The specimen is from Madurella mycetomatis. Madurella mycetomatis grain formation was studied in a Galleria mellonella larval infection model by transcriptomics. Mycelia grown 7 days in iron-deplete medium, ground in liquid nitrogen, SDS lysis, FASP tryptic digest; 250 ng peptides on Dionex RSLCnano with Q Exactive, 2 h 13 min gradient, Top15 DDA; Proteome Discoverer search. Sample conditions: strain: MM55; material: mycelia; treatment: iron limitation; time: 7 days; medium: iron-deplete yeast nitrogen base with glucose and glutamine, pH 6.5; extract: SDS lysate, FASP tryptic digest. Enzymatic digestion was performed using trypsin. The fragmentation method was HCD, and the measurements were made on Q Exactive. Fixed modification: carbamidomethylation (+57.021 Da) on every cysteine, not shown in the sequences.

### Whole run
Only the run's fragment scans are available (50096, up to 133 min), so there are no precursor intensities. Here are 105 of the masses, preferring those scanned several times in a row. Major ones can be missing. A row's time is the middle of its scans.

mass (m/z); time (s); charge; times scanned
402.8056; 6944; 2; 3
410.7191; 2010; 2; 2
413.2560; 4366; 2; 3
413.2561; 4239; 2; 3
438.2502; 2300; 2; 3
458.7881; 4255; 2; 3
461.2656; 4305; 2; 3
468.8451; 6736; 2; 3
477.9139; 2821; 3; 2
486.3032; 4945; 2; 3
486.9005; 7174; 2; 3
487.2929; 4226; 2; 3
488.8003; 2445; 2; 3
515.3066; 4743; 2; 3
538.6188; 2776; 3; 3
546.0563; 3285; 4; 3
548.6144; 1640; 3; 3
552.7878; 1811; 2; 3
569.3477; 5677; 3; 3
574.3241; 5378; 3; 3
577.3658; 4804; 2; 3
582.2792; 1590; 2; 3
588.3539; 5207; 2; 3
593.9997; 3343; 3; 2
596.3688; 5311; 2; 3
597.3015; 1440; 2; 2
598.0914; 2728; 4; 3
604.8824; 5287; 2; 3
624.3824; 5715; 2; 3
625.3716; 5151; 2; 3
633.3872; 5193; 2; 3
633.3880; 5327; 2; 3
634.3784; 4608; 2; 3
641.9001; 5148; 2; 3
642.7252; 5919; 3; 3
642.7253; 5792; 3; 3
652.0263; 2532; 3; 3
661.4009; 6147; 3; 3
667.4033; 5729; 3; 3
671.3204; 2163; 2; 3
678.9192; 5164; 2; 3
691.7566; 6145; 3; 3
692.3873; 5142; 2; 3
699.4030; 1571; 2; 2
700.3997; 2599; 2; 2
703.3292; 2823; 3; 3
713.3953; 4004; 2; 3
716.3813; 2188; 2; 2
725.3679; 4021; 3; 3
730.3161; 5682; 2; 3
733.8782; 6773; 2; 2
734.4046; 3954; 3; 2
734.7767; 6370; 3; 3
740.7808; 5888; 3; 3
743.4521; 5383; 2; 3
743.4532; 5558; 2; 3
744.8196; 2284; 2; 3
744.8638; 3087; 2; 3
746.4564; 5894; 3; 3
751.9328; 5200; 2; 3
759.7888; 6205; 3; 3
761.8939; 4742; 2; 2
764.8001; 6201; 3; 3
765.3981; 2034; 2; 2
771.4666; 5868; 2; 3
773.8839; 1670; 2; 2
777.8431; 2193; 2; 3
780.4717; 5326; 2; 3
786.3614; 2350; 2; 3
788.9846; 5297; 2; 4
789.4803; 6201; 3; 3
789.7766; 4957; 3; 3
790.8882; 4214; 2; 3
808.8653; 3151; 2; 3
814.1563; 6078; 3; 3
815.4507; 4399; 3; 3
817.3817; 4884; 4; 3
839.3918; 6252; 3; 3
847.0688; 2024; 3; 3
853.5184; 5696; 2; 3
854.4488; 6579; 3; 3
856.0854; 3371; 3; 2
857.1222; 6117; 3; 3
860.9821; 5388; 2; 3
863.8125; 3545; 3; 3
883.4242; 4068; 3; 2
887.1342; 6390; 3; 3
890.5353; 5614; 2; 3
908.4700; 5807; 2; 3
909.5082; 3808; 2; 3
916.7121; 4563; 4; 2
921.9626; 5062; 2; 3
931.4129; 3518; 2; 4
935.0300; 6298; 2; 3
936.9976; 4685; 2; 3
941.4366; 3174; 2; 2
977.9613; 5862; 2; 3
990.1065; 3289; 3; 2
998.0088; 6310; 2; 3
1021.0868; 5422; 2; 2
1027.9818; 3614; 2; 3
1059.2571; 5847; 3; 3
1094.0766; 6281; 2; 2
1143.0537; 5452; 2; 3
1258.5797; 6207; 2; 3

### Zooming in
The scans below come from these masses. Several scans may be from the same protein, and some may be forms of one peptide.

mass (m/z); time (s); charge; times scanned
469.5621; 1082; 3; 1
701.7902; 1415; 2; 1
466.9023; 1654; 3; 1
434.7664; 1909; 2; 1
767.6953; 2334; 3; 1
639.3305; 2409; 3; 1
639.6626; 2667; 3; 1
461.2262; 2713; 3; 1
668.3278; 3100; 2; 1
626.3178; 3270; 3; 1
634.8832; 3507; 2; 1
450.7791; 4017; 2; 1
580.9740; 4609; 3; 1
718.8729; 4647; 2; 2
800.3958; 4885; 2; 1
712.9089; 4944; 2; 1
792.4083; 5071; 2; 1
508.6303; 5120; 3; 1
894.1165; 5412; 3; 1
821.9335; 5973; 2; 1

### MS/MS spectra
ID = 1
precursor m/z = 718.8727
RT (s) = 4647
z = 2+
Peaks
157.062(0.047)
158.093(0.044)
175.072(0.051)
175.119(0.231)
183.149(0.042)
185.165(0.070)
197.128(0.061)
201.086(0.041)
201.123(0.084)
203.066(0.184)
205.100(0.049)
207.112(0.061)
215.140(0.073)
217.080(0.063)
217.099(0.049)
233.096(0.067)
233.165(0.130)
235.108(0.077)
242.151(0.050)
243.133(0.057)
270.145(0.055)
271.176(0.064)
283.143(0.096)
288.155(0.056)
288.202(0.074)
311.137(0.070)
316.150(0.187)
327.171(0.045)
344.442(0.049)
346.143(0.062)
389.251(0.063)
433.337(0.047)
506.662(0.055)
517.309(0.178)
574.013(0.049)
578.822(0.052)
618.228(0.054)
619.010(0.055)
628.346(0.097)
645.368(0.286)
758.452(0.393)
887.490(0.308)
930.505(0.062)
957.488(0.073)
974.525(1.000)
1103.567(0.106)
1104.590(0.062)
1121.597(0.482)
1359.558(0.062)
Assignment: SDIFSELQQTLR
Confidence: 0.99
Ion assignments:
mz,ion
175.119,y1
288.202,y2
389.251,y3
517.309,y4
645.368,y5
758.452,y6
887.490,y7
974.525,y8
1121.597,y9
203.066,b2
316.150,b3
158.093,y1-17
271.176,y2-17
628.346,y5-17
175.072,a2
288.155,a3
197.128,int TL-18
207.112,int FS-28
215.140,int TL
217.080,int SE
217.099,int FS-18
235.108,int FS
242.151,int LQ
243.133,int EL

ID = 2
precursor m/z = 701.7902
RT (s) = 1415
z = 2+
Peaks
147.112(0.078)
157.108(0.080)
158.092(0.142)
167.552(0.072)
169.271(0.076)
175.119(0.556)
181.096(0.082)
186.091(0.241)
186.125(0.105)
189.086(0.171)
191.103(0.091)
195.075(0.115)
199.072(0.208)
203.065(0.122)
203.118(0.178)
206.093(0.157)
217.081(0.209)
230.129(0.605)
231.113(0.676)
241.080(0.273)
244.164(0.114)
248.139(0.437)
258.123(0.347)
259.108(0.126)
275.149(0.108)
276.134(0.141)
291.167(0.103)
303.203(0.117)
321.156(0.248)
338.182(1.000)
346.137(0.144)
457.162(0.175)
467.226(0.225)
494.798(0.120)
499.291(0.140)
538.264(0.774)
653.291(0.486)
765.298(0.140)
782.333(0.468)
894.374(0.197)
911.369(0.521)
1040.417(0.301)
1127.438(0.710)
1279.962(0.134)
Assignment: QFSEEEDAEYR
Confidence: 0.99
Ion assignments:
mz,ion
175.119,y1
338.182,y2
467.226,y3
538.264,y4
653.291,y5
782.333,y6
911.369,y7
1040.417,y8
1127.438,y9
276.134,b2
157.108,y1-18
158.092,y1-17
321.156,y2-17
765.298,y6-17
258.123,b2-18
259.108,b2-17
346.137,b3-17
248.139,a2
189.086,int SE-28
199.072,int SE-18
217.081,int SE

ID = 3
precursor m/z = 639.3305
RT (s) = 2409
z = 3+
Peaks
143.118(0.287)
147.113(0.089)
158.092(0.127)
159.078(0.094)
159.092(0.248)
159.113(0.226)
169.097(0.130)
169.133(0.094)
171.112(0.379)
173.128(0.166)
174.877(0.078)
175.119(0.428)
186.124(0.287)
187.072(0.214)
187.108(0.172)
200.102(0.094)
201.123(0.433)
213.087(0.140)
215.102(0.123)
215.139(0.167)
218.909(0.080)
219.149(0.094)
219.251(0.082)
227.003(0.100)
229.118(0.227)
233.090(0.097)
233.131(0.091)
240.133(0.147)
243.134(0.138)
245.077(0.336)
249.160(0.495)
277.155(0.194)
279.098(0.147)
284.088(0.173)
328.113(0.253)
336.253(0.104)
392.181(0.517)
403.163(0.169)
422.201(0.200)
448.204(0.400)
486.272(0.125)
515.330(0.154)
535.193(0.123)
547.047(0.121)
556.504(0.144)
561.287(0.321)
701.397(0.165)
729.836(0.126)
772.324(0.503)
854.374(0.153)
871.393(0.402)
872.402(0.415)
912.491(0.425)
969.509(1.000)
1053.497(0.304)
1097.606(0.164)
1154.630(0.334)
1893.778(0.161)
Assignment: VAVDETFGKGPNGEGGLLR
Confidence: 0.90
Ion assignments:
mz,ion
175.119,y1
515.330,y5
701.397,y7
912.491,y9
969.509,y10
1097.606,y11
1154.630,y12
171.112,b2
158.092,y1-17
143.118,a2

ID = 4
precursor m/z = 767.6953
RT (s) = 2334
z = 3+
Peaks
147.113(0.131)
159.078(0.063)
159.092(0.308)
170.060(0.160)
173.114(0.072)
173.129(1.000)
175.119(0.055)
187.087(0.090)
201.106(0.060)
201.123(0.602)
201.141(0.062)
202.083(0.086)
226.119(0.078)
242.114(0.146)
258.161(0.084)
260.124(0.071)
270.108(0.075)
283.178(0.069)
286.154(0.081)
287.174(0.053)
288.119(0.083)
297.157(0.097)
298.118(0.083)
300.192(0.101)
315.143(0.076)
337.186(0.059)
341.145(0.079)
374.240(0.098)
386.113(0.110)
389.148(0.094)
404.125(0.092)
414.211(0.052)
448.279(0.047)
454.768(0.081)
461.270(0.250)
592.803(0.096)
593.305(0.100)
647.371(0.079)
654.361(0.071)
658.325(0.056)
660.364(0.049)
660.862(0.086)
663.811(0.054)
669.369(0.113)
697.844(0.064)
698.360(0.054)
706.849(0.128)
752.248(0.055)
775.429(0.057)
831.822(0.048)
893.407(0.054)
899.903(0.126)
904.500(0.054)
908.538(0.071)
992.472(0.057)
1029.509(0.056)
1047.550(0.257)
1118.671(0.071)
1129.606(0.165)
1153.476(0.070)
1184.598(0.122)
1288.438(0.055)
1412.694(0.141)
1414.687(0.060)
Assignment: TVVWQCDPMHGNTQSVSGGIK
Confidence: 0.99
Ion assignments:
mz,ion
147.113,y1
374.240,y4
461.270,y5
647.371,y7
775.429,y8
1047.550,y11
1184.598,y12
592.803,y12^2+
658.325,y13^2+
1412.694,y14
706.849,y14^2+
201.123,b2
300.192,b3
697.844,y14-18^2+
899.903,y17-17^2+
173.129,a2
202.083,int SGG
258.161,int VW-28
286.154,int VW
315.143,int WQ
404.125,int QCD
414.211,int VWQ
159.092,immonium W
593.305,y12^2+ isotope

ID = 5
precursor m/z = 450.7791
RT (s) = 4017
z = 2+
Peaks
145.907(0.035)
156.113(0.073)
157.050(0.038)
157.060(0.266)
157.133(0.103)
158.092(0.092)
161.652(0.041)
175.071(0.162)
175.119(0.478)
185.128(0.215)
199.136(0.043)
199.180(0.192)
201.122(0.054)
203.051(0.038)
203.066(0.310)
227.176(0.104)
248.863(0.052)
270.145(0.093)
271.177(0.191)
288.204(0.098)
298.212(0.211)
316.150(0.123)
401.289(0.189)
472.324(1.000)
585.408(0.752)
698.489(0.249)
Assignment: SDLLALLR
Confidence: 0.99
Ion assignments:
mz,ion
175.119,y1
288.204,y2
401.289,y3
472.324,y4
585.408,y5
698.489,y6
203.066,b2
316.150,b3
158.092,y1-17
271.177,y2-17
175.071,a2
157.133,int LA-28
185.128,int LA
199.180,int LL-28
227.176,int LL
298.212,int LLA

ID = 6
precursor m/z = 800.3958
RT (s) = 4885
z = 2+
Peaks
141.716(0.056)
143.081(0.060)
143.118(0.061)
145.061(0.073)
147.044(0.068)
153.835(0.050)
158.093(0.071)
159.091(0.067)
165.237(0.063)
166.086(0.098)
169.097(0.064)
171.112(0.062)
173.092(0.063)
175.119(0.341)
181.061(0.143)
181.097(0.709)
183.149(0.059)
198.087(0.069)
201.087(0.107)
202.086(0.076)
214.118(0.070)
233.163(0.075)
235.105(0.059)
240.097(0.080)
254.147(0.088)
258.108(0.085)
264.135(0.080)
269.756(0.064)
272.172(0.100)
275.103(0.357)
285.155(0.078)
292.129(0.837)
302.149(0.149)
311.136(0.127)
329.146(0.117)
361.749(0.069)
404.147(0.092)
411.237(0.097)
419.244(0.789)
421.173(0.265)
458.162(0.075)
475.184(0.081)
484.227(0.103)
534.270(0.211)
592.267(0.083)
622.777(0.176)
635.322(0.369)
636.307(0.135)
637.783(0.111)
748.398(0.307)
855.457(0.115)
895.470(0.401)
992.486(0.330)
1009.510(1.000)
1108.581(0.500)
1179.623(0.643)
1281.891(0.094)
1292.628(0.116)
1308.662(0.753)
Assignment: YQEAVNFLTDMLR
Confidence: 0.99
Ion assignments:
mz,ion
175.119,y1
419.244,y3
534.270,y4
635.322,y5
748.398,y6
895.470,y7
1009.510,y8
1108.581,y9
1179.623,y10
1308.662,y11
292.129,b2
421.173,b3
158.093,y1-17
992.486,y8-17
275.103,b2-17
404.147,b3-17
475.184,b4-17
264.135,a2
143.118,int AV-28
171.112,int AV
173.092,int EA-28
201.087,int EA
214.118,int VN
240.097,int QE-18
258.108,int QE
285.155,int AVN
311.136,int QEA-18
329.146,int QEA

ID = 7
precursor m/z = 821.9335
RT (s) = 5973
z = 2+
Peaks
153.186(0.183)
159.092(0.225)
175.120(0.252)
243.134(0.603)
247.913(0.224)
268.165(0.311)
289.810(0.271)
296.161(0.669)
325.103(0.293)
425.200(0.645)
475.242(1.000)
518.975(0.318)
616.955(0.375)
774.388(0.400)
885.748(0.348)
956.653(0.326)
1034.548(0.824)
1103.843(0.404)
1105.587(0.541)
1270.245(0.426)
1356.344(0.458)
Assignment: [Gln->pyro-Glu]-QALELAFLIADHYR
Confidence: 0.99
Ion assignments:
mz,ion
175.120,y1
475.242,y3
774.388,y6
1034.548,y8
1105.587,y9
296.161,b3
425.200,b4
268.165,a3
243.134,int LE

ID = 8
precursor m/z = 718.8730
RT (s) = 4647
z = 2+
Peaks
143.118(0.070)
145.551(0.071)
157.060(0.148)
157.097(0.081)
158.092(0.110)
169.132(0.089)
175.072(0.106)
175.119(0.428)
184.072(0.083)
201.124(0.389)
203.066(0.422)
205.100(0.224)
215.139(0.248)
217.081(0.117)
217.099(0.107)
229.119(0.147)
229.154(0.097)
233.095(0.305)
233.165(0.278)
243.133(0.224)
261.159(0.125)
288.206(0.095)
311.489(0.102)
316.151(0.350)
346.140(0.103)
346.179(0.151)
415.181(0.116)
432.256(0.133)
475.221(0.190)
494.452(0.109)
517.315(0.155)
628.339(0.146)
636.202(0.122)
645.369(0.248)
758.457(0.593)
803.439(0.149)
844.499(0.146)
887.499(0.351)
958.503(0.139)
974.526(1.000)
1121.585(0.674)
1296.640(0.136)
The same precursor as scan 1 and at about the same time. The peaks in common include that scan's y1, y2, y4, y5, y6, y7, y8 and y9.
Assignment: SDIFSELQQTLR
Confidence: 0.99
Ion assignments:
mz,ion
175.119,y1
288.206,y2
517.315,y4
645.369,y5
758.457,y6
887.499,y7
974.526,y8
1121.585,y9
203.066,b2
316.151,b3
158.092,y1-17
628.339,y5-17
175.072,a2
201.124,int DI-28
215.139,int TL
217.081,int SE
229.119,int DI
233.165,int IF-28
243.133,int EL
261.159,int IF

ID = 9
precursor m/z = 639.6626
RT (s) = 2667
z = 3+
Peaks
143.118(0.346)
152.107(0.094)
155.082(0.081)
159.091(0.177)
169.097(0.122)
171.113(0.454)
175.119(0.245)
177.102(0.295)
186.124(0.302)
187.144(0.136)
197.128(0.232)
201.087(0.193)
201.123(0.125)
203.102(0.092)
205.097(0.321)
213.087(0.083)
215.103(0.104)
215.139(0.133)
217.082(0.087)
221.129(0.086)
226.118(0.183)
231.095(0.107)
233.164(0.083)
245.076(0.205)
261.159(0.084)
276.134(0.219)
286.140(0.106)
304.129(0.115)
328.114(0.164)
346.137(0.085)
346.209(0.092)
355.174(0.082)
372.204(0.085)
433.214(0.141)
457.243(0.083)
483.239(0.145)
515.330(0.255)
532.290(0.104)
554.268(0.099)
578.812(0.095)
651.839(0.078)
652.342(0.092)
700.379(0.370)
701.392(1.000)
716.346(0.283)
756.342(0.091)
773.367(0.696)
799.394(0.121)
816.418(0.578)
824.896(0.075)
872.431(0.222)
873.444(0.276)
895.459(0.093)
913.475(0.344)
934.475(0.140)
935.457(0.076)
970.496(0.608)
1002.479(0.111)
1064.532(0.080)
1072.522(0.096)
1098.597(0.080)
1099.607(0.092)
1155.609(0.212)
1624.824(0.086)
Against scan 3, this peptide measures about 1.00 Da heavier. The peaks in common include scan 3's b2, y1, y5 and y7. Shifted by that mass: that scan's y9 to 913.475, y10 to 970.496, y11 to 1098.597, y12 to 1155.609.
Assignment: VAVDETFGKGPN[Deamidated]GEGGLLR
Confidence: 0.99
Ion assignments:
mz,ion
175.119,y1
515.330,y5
701.392,y7
816.418,y8
913.475,y9
457.243,y9^2+
970.496,y10
1098.597,y11
1155.609,y12
651.839,y13^2+
171.113,b2
799.394,y8-17
895.459,y9-18
143.118,a2
286.140,int AVD
652.342,y13^2+ isotope
1099.607,y11 isotope

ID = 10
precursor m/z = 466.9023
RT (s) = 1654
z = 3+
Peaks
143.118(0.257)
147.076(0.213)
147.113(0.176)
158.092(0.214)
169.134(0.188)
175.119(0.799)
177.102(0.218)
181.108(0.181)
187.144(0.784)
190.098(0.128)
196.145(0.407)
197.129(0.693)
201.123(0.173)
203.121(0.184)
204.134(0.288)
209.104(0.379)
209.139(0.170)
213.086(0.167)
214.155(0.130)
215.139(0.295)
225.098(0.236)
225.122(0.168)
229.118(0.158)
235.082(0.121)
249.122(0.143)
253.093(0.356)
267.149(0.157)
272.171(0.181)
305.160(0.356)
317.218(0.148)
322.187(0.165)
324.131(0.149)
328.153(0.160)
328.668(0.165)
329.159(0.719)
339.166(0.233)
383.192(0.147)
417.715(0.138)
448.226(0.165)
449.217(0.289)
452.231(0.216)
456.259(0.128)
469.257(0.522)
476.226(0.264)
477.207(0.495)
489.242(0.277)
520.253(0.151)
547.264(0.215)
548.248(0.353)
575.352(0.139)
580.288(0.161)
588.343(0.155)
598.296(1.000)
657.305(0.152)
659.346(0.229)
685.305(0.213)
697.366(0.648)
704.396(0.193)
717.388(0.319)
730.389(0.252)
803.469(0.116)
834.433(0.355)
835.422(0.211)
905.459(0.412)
Assignment: QLDHAHVEFFR
Confidence: 0.99
Ion assignments:
mz,ion
175.119,y1
322.187,y2
469.257,y3
598.296,y4
697.366,y5
834.433,y6
417.715,y6^2+
905.459,y7
158.092,y1-17
305.160,y2-17
452.231,y3-17
580.288,y4-18
225.122,b2-17
339.166,b3-18
476.226,b4-18
477.207,b4-17
547.264,b5-18
548.248,b5-17
685.305,b6-17
214.155,a2
181.108,int HA-28
201.123,int LD-28
209.104,int HA
225.098,int DH-28
229.118,int LD
253.093,int DH
324.131,int DHA

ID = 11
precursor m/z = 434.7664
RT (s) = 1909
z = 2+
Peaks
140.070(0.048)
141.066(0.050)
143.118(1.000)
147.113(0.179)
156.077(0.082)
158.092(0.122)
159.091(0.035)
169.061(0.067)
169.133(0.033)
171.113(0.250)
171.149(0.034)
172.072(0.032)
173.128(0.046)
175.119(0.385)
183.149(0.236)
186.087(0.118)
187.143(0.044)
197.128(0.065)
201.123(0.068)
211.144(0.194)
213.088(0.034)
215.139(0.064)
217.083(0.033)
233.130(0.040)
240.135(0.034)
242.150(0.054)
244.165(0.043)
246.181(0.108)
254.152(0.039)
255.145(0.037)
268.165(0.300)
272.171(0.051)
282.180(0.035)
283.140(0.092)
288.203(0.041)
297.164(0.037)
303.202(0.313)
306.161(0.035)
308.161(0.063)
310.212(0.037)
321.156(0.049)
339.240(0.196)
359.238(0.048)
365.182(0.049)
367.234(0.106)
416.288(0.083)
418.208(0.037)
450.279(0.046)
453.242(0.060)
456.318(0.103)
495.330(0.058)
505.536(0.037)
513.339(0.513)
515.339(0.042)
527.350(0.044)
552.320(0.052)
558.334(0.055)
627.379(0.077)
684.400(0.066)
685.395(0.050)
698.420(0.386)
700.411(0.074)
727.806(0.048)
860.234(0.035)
Assignment: GIANPLGVK
Confidence: 0.99
Ion assignments:
mz,ion
147.113,y1
246.181,y2
303.202,y3
416.288,y4
513.339,y5
627.379,y6
698.420,y7
171.113,b2
242.150,b3
453.242,b5
143.118,a2
158.092,int AN-28
183.149,int PL-28
186.087,int AN
211.144,int PL
268.165,int PLG
283.140,int ANP
367.234,int PLGV

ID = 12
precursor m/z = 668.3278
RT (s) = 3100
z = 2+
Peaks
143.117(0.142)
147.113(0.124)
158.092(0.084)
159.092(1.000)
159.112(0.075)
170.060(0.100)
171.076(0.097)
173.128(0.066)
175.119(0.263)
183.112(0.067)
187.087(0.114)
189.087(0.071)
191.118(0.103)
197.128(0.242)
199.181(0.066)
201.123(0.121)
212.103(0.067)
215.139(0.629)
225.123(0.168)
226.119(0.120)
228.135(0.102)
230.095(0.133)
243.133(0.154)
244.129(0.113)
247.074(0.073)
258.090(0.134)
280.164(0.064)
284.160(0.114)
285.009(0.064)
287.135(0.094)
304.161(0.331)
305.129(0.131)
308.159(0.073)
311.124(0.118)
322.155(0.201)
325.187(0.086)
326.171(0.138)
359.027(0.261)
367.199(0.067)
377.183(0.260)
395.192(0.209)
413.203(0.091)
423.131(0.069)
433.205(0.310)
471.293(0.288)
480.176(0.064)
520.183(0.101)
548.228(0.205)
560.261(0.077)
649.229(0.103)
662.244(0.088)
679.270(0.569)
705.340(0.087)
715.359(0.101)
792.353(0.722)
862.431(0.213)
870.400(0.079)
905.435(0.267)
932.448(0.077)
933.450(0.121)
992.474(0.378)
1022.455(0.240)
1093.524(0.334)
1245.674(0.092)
Assignment: ELTSLIMDEER
Confidence: 0.99
Ion assignments:
mz,ion
175.119,y1
304.161,y2
433.205,y3
548.228,y4
679.270,y5
792.353,y6
905.435,y7
992.474,y8
1093.524,y9
243.133,b2
158.092,y1-17
287.135,y2-17
662.244,y5-17
225.123,b2-18
326.171,b3-18
413.203,b4-18
215.139,a2
171.076,int TS-18
173.128,int SL-28
183.112,int SL-18
189.087,int TS
201.123,int SL
247.074,int MD
Likely interfering peptide: AFPCFDEPNLK, charge 2, m/z 669.31; its peaks: y1 147.113, y4 471.293, y6 715.359, y7 862.431, y8 1022.455

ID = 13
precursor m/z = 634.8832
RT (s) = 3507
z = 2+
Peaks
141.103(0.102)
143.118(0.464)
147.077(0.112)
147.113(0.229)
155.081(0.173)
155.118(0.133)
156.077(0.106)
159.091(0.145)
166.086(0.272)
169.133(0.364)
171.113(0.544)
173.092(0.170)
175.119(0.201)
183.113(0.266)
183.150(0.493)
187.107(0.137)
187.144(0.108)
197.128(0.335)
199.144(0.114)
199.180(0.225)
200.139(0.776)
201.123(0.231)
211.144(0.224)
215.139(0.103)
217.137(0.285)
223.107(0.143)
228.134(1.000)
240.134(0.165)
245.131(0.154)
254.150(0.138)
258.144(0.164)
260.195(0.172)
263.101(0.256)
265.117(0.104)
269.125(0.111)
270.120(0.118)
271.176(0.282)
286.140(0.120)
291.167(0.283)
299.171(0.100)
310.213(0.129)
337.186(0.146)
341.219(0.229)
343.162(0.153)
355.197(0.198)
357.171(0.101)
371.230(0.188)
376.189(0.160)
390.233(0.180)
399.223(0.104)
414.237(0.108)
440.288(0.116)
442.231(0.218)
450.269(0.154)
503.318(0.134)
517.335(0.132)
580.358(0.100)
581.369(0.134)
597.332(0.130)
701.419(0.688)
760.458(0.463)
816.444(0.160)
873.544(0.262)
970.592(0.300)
Assignment: GLGAPIGSILVGSK
Confidence: 0.99
Ion assignments:
mz,ion
147.113,y1
291.167,y3
390.233,y4
503.318,y5
760.458,y8
873.544,y9
970.592,y10
171.113,b2
228.134,b3
299.171,b4
143.118,a2
200.139,a3
271.176,a4
240.134,int IGS-18
258.144,int IGS
355.197,int PIGS
371.230,int IGSI
581.369,int PIGSIL

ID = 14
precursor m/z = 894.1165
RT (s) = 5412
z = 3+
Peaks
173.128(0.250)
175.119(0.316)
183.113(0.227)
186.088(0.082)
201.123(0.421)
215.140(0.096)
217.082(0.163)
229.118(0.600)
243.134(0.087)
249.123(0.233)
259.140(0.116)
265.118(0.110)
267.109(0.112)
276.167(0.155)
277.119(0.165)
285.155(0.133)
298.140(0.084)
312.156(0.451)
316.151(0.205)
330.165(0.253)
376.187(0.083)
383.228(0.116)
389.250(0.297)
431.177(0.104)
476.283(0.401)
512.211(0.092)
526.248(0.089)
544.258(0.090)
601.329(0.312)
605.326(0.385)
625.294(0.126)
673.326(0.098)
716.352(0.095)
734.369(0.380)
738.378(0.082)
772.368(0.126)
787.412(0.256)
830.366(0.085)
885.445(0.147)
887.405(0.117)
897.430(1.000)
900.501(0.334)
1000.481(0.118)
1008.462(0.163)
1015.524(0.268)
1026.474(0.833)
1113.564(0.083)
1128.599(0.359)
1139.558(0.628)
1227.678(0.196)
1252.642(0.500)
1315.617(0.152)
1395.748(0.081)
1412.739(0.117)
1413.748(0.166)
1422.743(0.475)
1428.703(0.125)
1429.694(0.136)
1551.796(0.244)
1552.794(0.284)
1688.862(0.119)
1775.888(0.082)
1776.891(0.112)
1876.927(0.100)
Assignment: LDTVDLFTSHEGLLLEYEESLTR
Confidence: 0.99
Ion assignments:
mz,ion
175.119,y1
276.167,y2
389.250,y3
476.283,y4
605.326,y5
734.369,y6
897.430,y7
1026.474,y8
1139.558,y9
1252.642,y10
1422.743,y12
1551.796,y13
1688.862,y14
1775.888,y15
1876.927,y16
229.118,b2
330.165,b3
544.258,b5
1315.617,b12
1428.703,b13
259.140,y2-17
716.352,y6-18
1008.462,y8-18
312.156,b3-18
526.248,b5-18
201.123,a2
215.140,int LT
217.082,int DT
243.134,int LE
249.123,int FT
267.109,int HE
298.140,int DTV-18
316.151,int DTV
431.177,int DTVD
1429.694,b13 isotope
1552.794,y13 isotope
1776.891,y15 isotope
Likely interfering peptide: EFVGQVIDIWPDLTR, charge 2, m/z 894.47; its peaks: b2 277.119, b3 376.187, y5 601.329, y6 787.412, y8 1015.524, y9 1128.599, y10 1227.678

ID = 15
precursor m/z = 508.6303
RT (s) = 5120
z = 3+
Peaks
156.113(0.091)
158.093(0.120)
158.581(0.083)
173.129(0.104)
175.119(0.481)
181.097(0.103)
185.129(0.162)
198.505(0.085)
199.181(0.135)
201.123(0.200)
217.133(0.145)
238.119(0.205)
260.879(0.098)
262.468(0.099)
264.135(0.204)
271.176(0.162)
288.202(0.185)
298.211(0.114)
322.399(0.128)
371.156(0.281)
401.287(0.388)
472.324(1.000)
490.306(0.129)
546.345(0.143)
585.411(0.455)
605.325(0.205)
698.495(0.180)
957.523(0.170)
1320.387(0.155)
Against scan 5, the neutral mass is about 623.33 Da heavier. Recurring here: scan 5's y1, y2, y3, y4, y5 and y6.
Assignment: VGPTTPASDLLALLR
Confidence: 0.90
Ion assignments:
mz,ion
175.119,y1
288.202,y2
401.287,y3
472.324,y4
585.411,y5
698.495,y6
158.093,y1-17
271.176,y2-17
185.129,int LA
298.211,int LLA
371.156,int PASD

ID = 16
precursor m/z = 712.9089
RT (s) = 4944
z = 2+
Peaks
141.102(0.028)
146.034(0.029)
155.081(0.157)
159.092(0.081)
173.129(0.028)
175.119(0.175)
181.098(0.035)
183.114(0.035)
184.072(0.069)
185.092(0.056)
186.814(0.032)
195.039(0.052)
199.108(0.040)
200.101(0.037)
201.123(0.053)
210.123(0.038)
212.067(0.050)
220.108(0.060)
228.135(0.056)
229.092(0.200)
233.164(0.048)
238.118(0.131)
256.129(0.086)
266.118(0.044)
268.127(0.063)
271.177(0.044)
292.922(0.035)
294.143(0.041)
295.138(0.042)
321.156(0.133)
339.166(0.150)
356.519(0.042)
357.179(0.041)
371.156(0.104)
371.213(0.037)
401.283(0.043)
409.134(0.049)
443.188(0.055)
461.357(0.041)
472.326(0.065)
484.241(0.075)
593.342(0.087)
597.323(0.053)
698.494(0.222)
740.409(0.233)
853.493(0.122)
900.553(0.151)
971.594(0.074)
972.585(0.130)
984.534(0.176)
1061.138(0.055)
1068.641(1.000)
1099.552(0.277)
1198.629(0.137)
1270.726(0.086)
Against scan 15, the neutral mass is about 99.07 Da lighter. The peaks in common include that scan's y1, y3, y4 and y6.
Assignment: GPTTPASDLLALLR
Confidence: 0.99
Ion assignments:
mz,ion
175.119,y1
401.283,y3
472.326,y4
698.494,y6
900.553,y8
971.594,y9
1068.641,y10
1270.726,y12
155.081,b2
256.129,b3
357.179,b4
271.177,y2-17
238.118,b3-18
339.166,b4-18
228.135,a3
181.098,int PT-18
199.108,int PT
371.156,int PASD
484.241,int PASDL
597.323,int PASDLL

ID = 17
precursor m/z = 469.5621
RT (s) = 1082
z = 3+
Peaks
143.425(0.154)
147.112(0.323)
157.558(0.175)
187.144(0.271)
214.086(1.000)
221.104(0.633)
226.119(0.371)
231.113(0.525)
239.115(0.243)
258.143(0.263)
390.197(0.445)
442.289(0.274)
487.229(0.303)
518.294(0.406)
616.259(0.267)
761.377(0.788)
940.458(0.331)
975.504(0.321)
Assignment: FM[Oxidation]HTIGADKNEK
Confidence: 0.90
Ion assignments:
mz,ion
147.112,y1
390.197,y3
518.294,y4
761.377,y7
975.504,y9
258.143,y2-18
231.113,b2-64

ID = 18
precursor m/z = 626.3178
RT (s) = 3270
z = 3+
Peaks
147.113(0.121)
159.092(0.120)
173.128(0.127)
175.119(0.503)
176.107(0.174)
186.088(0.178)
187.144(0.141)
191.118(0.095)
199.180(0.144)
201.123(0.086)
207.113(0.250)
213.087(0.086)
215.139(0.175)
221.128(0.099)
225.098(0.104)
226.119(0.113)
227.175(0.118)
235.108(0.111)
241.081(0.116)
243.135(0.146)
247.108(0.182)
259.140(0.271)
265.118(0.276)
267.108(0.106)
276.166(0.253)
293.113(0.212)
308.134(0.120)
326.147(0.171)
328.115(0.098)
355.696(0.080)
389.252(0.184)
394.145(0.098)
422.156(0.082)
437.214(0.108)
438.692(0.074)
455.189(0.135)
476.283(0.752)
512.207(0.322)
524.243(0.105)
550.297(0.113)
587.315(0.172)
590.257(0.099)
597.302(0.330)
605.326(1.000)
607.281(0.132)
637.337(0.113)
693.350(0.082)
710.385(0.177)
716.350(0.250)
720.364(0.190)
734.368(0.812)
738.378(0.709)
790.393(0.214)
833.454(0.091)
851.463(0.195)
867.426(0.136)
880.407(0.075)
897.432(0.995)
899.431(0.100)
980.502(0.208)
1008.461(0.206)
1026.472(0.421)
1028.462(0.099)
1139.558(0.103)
Relative to scan 14, the neutral mass is about 803.40 Da lighter. Shared peaks include scan 14's y2, y3, y4, y5, y6, y7, y8 and y9.
Assignment: TSHEGLLLEYEESLTR
Confidence: 0.90
Ion assignments:
mz,ion
175.119,y1
276.166,y2
389.252,y3
476.283,y4
605.326,y5
734.368,y6
897.432,y7
1026.472,y8
1139.558,y9
326.147,b3
455.189,b4
512.207,b5
738.378,b7
851.463,b8
980.502,b9
259.140,y2-17
587.315,y5-18
880.407,y7-17
1008.461,y8-18
308.134,b3-18
607.281,b6-18
720.364,b7-18
833.454,b8-18
710.385,a7
173.128,int SL-28
187.144,int LT-28
199.180,int LL-28
201.123,int SL
215.139,int LT
225.098,int SH
227.175,int LL
243.135,int LE
265.118,int EY-28
267.108,int HE
293.113,int EY
422.156,int EYE
437.214,int HEGL

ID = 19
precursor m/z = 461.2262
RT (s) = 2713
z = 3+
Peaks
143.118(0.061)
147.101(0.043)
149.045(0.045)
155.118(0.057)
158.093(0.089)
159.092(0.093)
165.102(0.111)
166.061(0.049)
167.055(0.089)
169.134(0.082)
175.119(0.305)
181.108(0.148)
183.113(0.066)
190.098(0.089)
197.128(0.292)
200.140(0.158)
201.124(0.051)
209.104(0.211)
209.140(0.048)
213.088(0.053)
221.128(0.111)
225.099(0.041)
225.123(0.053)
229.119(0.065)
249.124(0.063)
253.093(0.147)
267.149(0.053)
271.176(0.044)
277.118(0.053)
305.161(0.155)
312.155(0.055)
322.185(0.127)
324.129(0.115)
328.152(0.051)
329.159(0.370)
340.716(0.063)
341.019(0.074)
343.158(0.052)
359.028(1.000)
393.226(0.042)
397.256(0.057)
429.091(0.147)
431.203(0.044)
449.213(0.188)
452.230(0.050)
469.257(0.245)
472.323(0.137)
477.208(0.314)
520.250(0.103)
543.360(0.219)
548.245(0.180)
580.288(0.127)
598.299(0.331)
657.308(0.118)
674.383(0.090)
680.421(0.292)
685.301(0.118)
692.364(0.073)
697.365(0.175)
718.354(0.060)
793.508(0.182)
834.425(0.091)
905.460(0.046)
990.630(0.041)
Compared with scan 10, the neutral mass is about 17.03 Da lighter. Recurring here: scan 10's y1, y2, y3, y4, y5, y6 and y7.
Assignment: [Gln->pyro-Glu]-QLDHAHVEFFR
Confidence: 0.99
Ion assignments:
mz,ion
175.119,y1
322.185,y2
469.257,y3
598.299,y4
697.365,y5
834.425,y6
905.460,y7
225.123,b2
477.208,b4
548.245,b5
685.301,b6
343.158,b6^2+
158.093,y1-17
305.161,y2-17
452.230,y3-17
580.288,y4-18
197.128,a2
312.155,a3
449.213,a4
520.250,a5
657.308,a6
324.129,int DHA

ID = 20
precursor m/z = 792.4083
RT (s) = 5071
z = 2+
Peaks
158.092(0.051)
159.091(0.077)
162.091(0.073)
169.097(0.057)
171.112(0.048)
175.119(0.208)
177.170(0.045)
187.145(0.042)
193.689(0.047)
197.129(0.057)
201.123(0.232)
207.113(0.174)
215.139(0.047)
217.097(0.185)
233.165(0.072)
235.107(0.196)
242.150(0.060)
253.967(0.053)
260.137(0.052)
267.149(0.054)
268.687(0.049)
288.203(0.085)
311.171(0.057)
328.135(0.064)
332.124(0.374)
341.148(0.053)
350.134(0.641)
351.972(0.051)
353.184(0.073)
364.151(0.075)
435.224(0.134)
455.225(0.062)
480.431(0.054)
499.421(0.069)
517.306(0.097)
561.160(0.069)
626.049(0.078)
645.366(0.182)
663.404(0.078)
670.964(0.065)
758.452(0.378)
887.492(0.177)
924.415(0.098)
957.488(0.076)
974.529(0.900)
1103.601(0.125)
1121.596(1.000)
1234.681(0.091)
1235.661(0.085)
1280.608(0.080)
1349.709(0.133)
Against scan 8, the neutral mass is about 147.07 Da heavier. Recurring here: scan 8's y1, y2, y4, y5, y6, y7, y8 and y9. Moved by the same mass: that scan's b2 to 350.134 (b3 here).
Assignment: FSDIFSELQQTLR
Confidence: 0.99
Ion assignments:
mz,ion
175.119,y1
288.203,y2
517.306,y4
645.366,y5
758.452,y6
887.492,y7
974.529,y8
1121.596,y9
1234.681,y10
1349.709,y11
235.107,b2
350.134,b3
158.092,y1-17
217.097,b2-18
332.124,b3-18
207.113,a2
187.145,int TL-28
197.129,int TL-18
215.139,int TL
242.150,int LQ
364.151,int FSE

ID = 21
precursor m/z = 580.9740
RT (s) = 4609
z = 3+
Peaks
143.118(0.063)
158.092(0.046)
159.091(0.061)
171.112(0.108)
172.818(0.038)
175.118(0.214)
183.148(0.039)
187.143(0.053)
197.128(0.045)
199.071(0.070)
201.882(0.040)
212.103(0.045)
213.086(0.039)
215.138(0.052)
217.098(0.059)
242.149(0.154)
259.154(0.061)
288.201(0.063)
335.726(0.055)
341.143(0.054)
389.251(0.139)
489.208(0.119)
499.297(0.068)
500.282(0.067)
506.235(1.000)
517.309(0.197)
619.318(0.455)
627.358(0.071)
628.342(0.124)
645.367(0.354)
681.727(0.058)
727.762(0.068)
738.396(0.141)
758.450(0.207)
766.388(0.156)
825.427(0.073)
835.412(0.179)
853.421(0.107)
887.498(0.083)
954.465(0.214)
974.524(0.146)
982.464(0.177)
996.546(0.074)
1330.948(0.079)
Assignment: RFSDIFSELQQTLR with an M+1 precursor
Confidence: 0.99
Ion assignments:
mz,ion
175.118,y1
288.201,y2
389.251,y3
517.309,y4
645.367,y5
758.450,y6
887.498,y7
974.524,y8
506.235,b4
619.318,b5
766.388,b6
853.421,b7
982.464,b8
158.092,y1-17
499.297,y4-18
500.282,y4-17
627.358,y5-18
628.342,y5-17
489.208,b4-17
835.412,b7-18
738.396,a6
825.427,a7
954.465,a8
187.143,int TL-28
197.128,int TL-18
215.138,int TL
242.149,int LQ

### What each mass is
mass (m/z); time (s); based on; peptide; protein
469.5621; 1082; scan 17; FM[Oxidation]HTIGADKNEK; Phospho-2-dehydro-3-deoxyheptonate aldolase (A0A175WHE6)
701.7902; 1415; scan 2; QFSEEEDAEYR; Epsin-1 (A0A175VNJ2)
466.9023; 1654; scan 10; QLDHAHVEFFR; Phospho-2-dehydro-3-deoxyheptonate aldolase (A0A175WHE6)
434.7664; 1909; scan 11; GIANPLGVK; Phospho-2-dehydro-3-deoxyheptonate aldolase (A0A175WHE6)
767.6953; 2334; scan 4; TVVWQCDPMHGNTQSVSGGIK; Phospho-2-dehydro-3-deoxyheptonate aldolase (A0A175WHE6)
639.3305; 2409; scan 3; VAVDETFGKGPNGEGGLLR; Low-specificity L-threonine aldolase (A0A175WF55)
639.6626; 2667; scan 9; VAVDETFGKGPN[Deamidated]GEGGLLR; Low-specificity L-threonine aldolase (A0A175WF55)
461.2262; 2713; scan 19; [Gln->pyro-Glu]-QLDHAHVEFFR; Phospho-2-dehydro-3-deoxyheptonate aldolase (A0A175WHE6)
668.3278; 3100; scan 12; ELTSLIMDEER; Epsin-1 (A0A175VNJ2)
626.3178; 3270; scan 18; TSHEGLLLEYEESLTR; Phospho-2-dehydro-3-deoxyheptonate aldolase (A0A175WHE6)
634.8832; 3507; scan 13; GLGAPIGSILVGSK; Low-specificity L-threonine aldolase (A0A175WF55)
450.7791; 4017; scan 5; SDLLALLR; Phospho-2-dehydro-3-deoxyheptonate aldolase (A0A175WHE6)
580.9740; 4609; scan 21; RFSDIFSELQQTLR with an M+1 precursor; Phospho-2-dehydro-3-deoxyheptonate aldolase (A0A175WHE6)
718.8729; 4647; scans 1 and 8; SDIFSELQQTLR; Phospho-2-dehydro-3-deoxyheptonate aldolase (A0A175WHE6)
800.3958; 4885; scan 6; YQEAVNFLTDMLR; Phospho-2-dehydro-3-deoxyheptonate aldolase (A0A175WHE6)
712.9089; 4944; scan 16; GPTTPASDLLALLR; Phospho-2-dehydro-3-deoxyheptonate aldolase (A0A175WHE6)
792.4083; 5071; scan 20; FSDIFSELQQTLR; Phospho-2-dehydro-3-deoxyheptonate aldolase (A0A175WHE6)
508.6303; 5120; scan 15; VGPTTPASDLLALLR; Phospho-2-dehydro-3-deoxyheptonate aldolase (A0A175WHE6)
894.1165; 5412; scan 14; LDTVDLFTSHEGLLLEYEESLTR; Phospho-2-dehydro-3-deoxyheptonate aldolase (A0A175WHE6)
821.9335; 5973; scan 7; [Gln->pyro-Glu]-QALELAFLIADHYR; Phospho-2-dehydro-3-deoxyheptonate aldolase (A0A175WHE6)

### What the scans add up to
- Scans 1, 4, 5, 6, 7, 8, 10, 11, 14, 15, 16, 17, 18, 19, 20 and 21: 14 peptides of Phospho-2-dehydro-3-deoxyheptonate aldolase (MMYC01_200240, A0A175WHE6). These scans cover residues 213-260, 292-326, 367-387, 390-403 and 455-468 of its 478 residues.
- Scans 2 and 12: 2 peptides of Epsin-1 (MMYC01_210648, A0A175VNJ2). These scans cover residues 128-138 and 176-186 of its 568 residues.
- Scans 3, 9 and 13: 2 peptides of Low-specificity L-threonine aldolase (MMYC01_201792, A0A175WF55). These scans cover residues 227-240 and 269-287 of its 394 residues.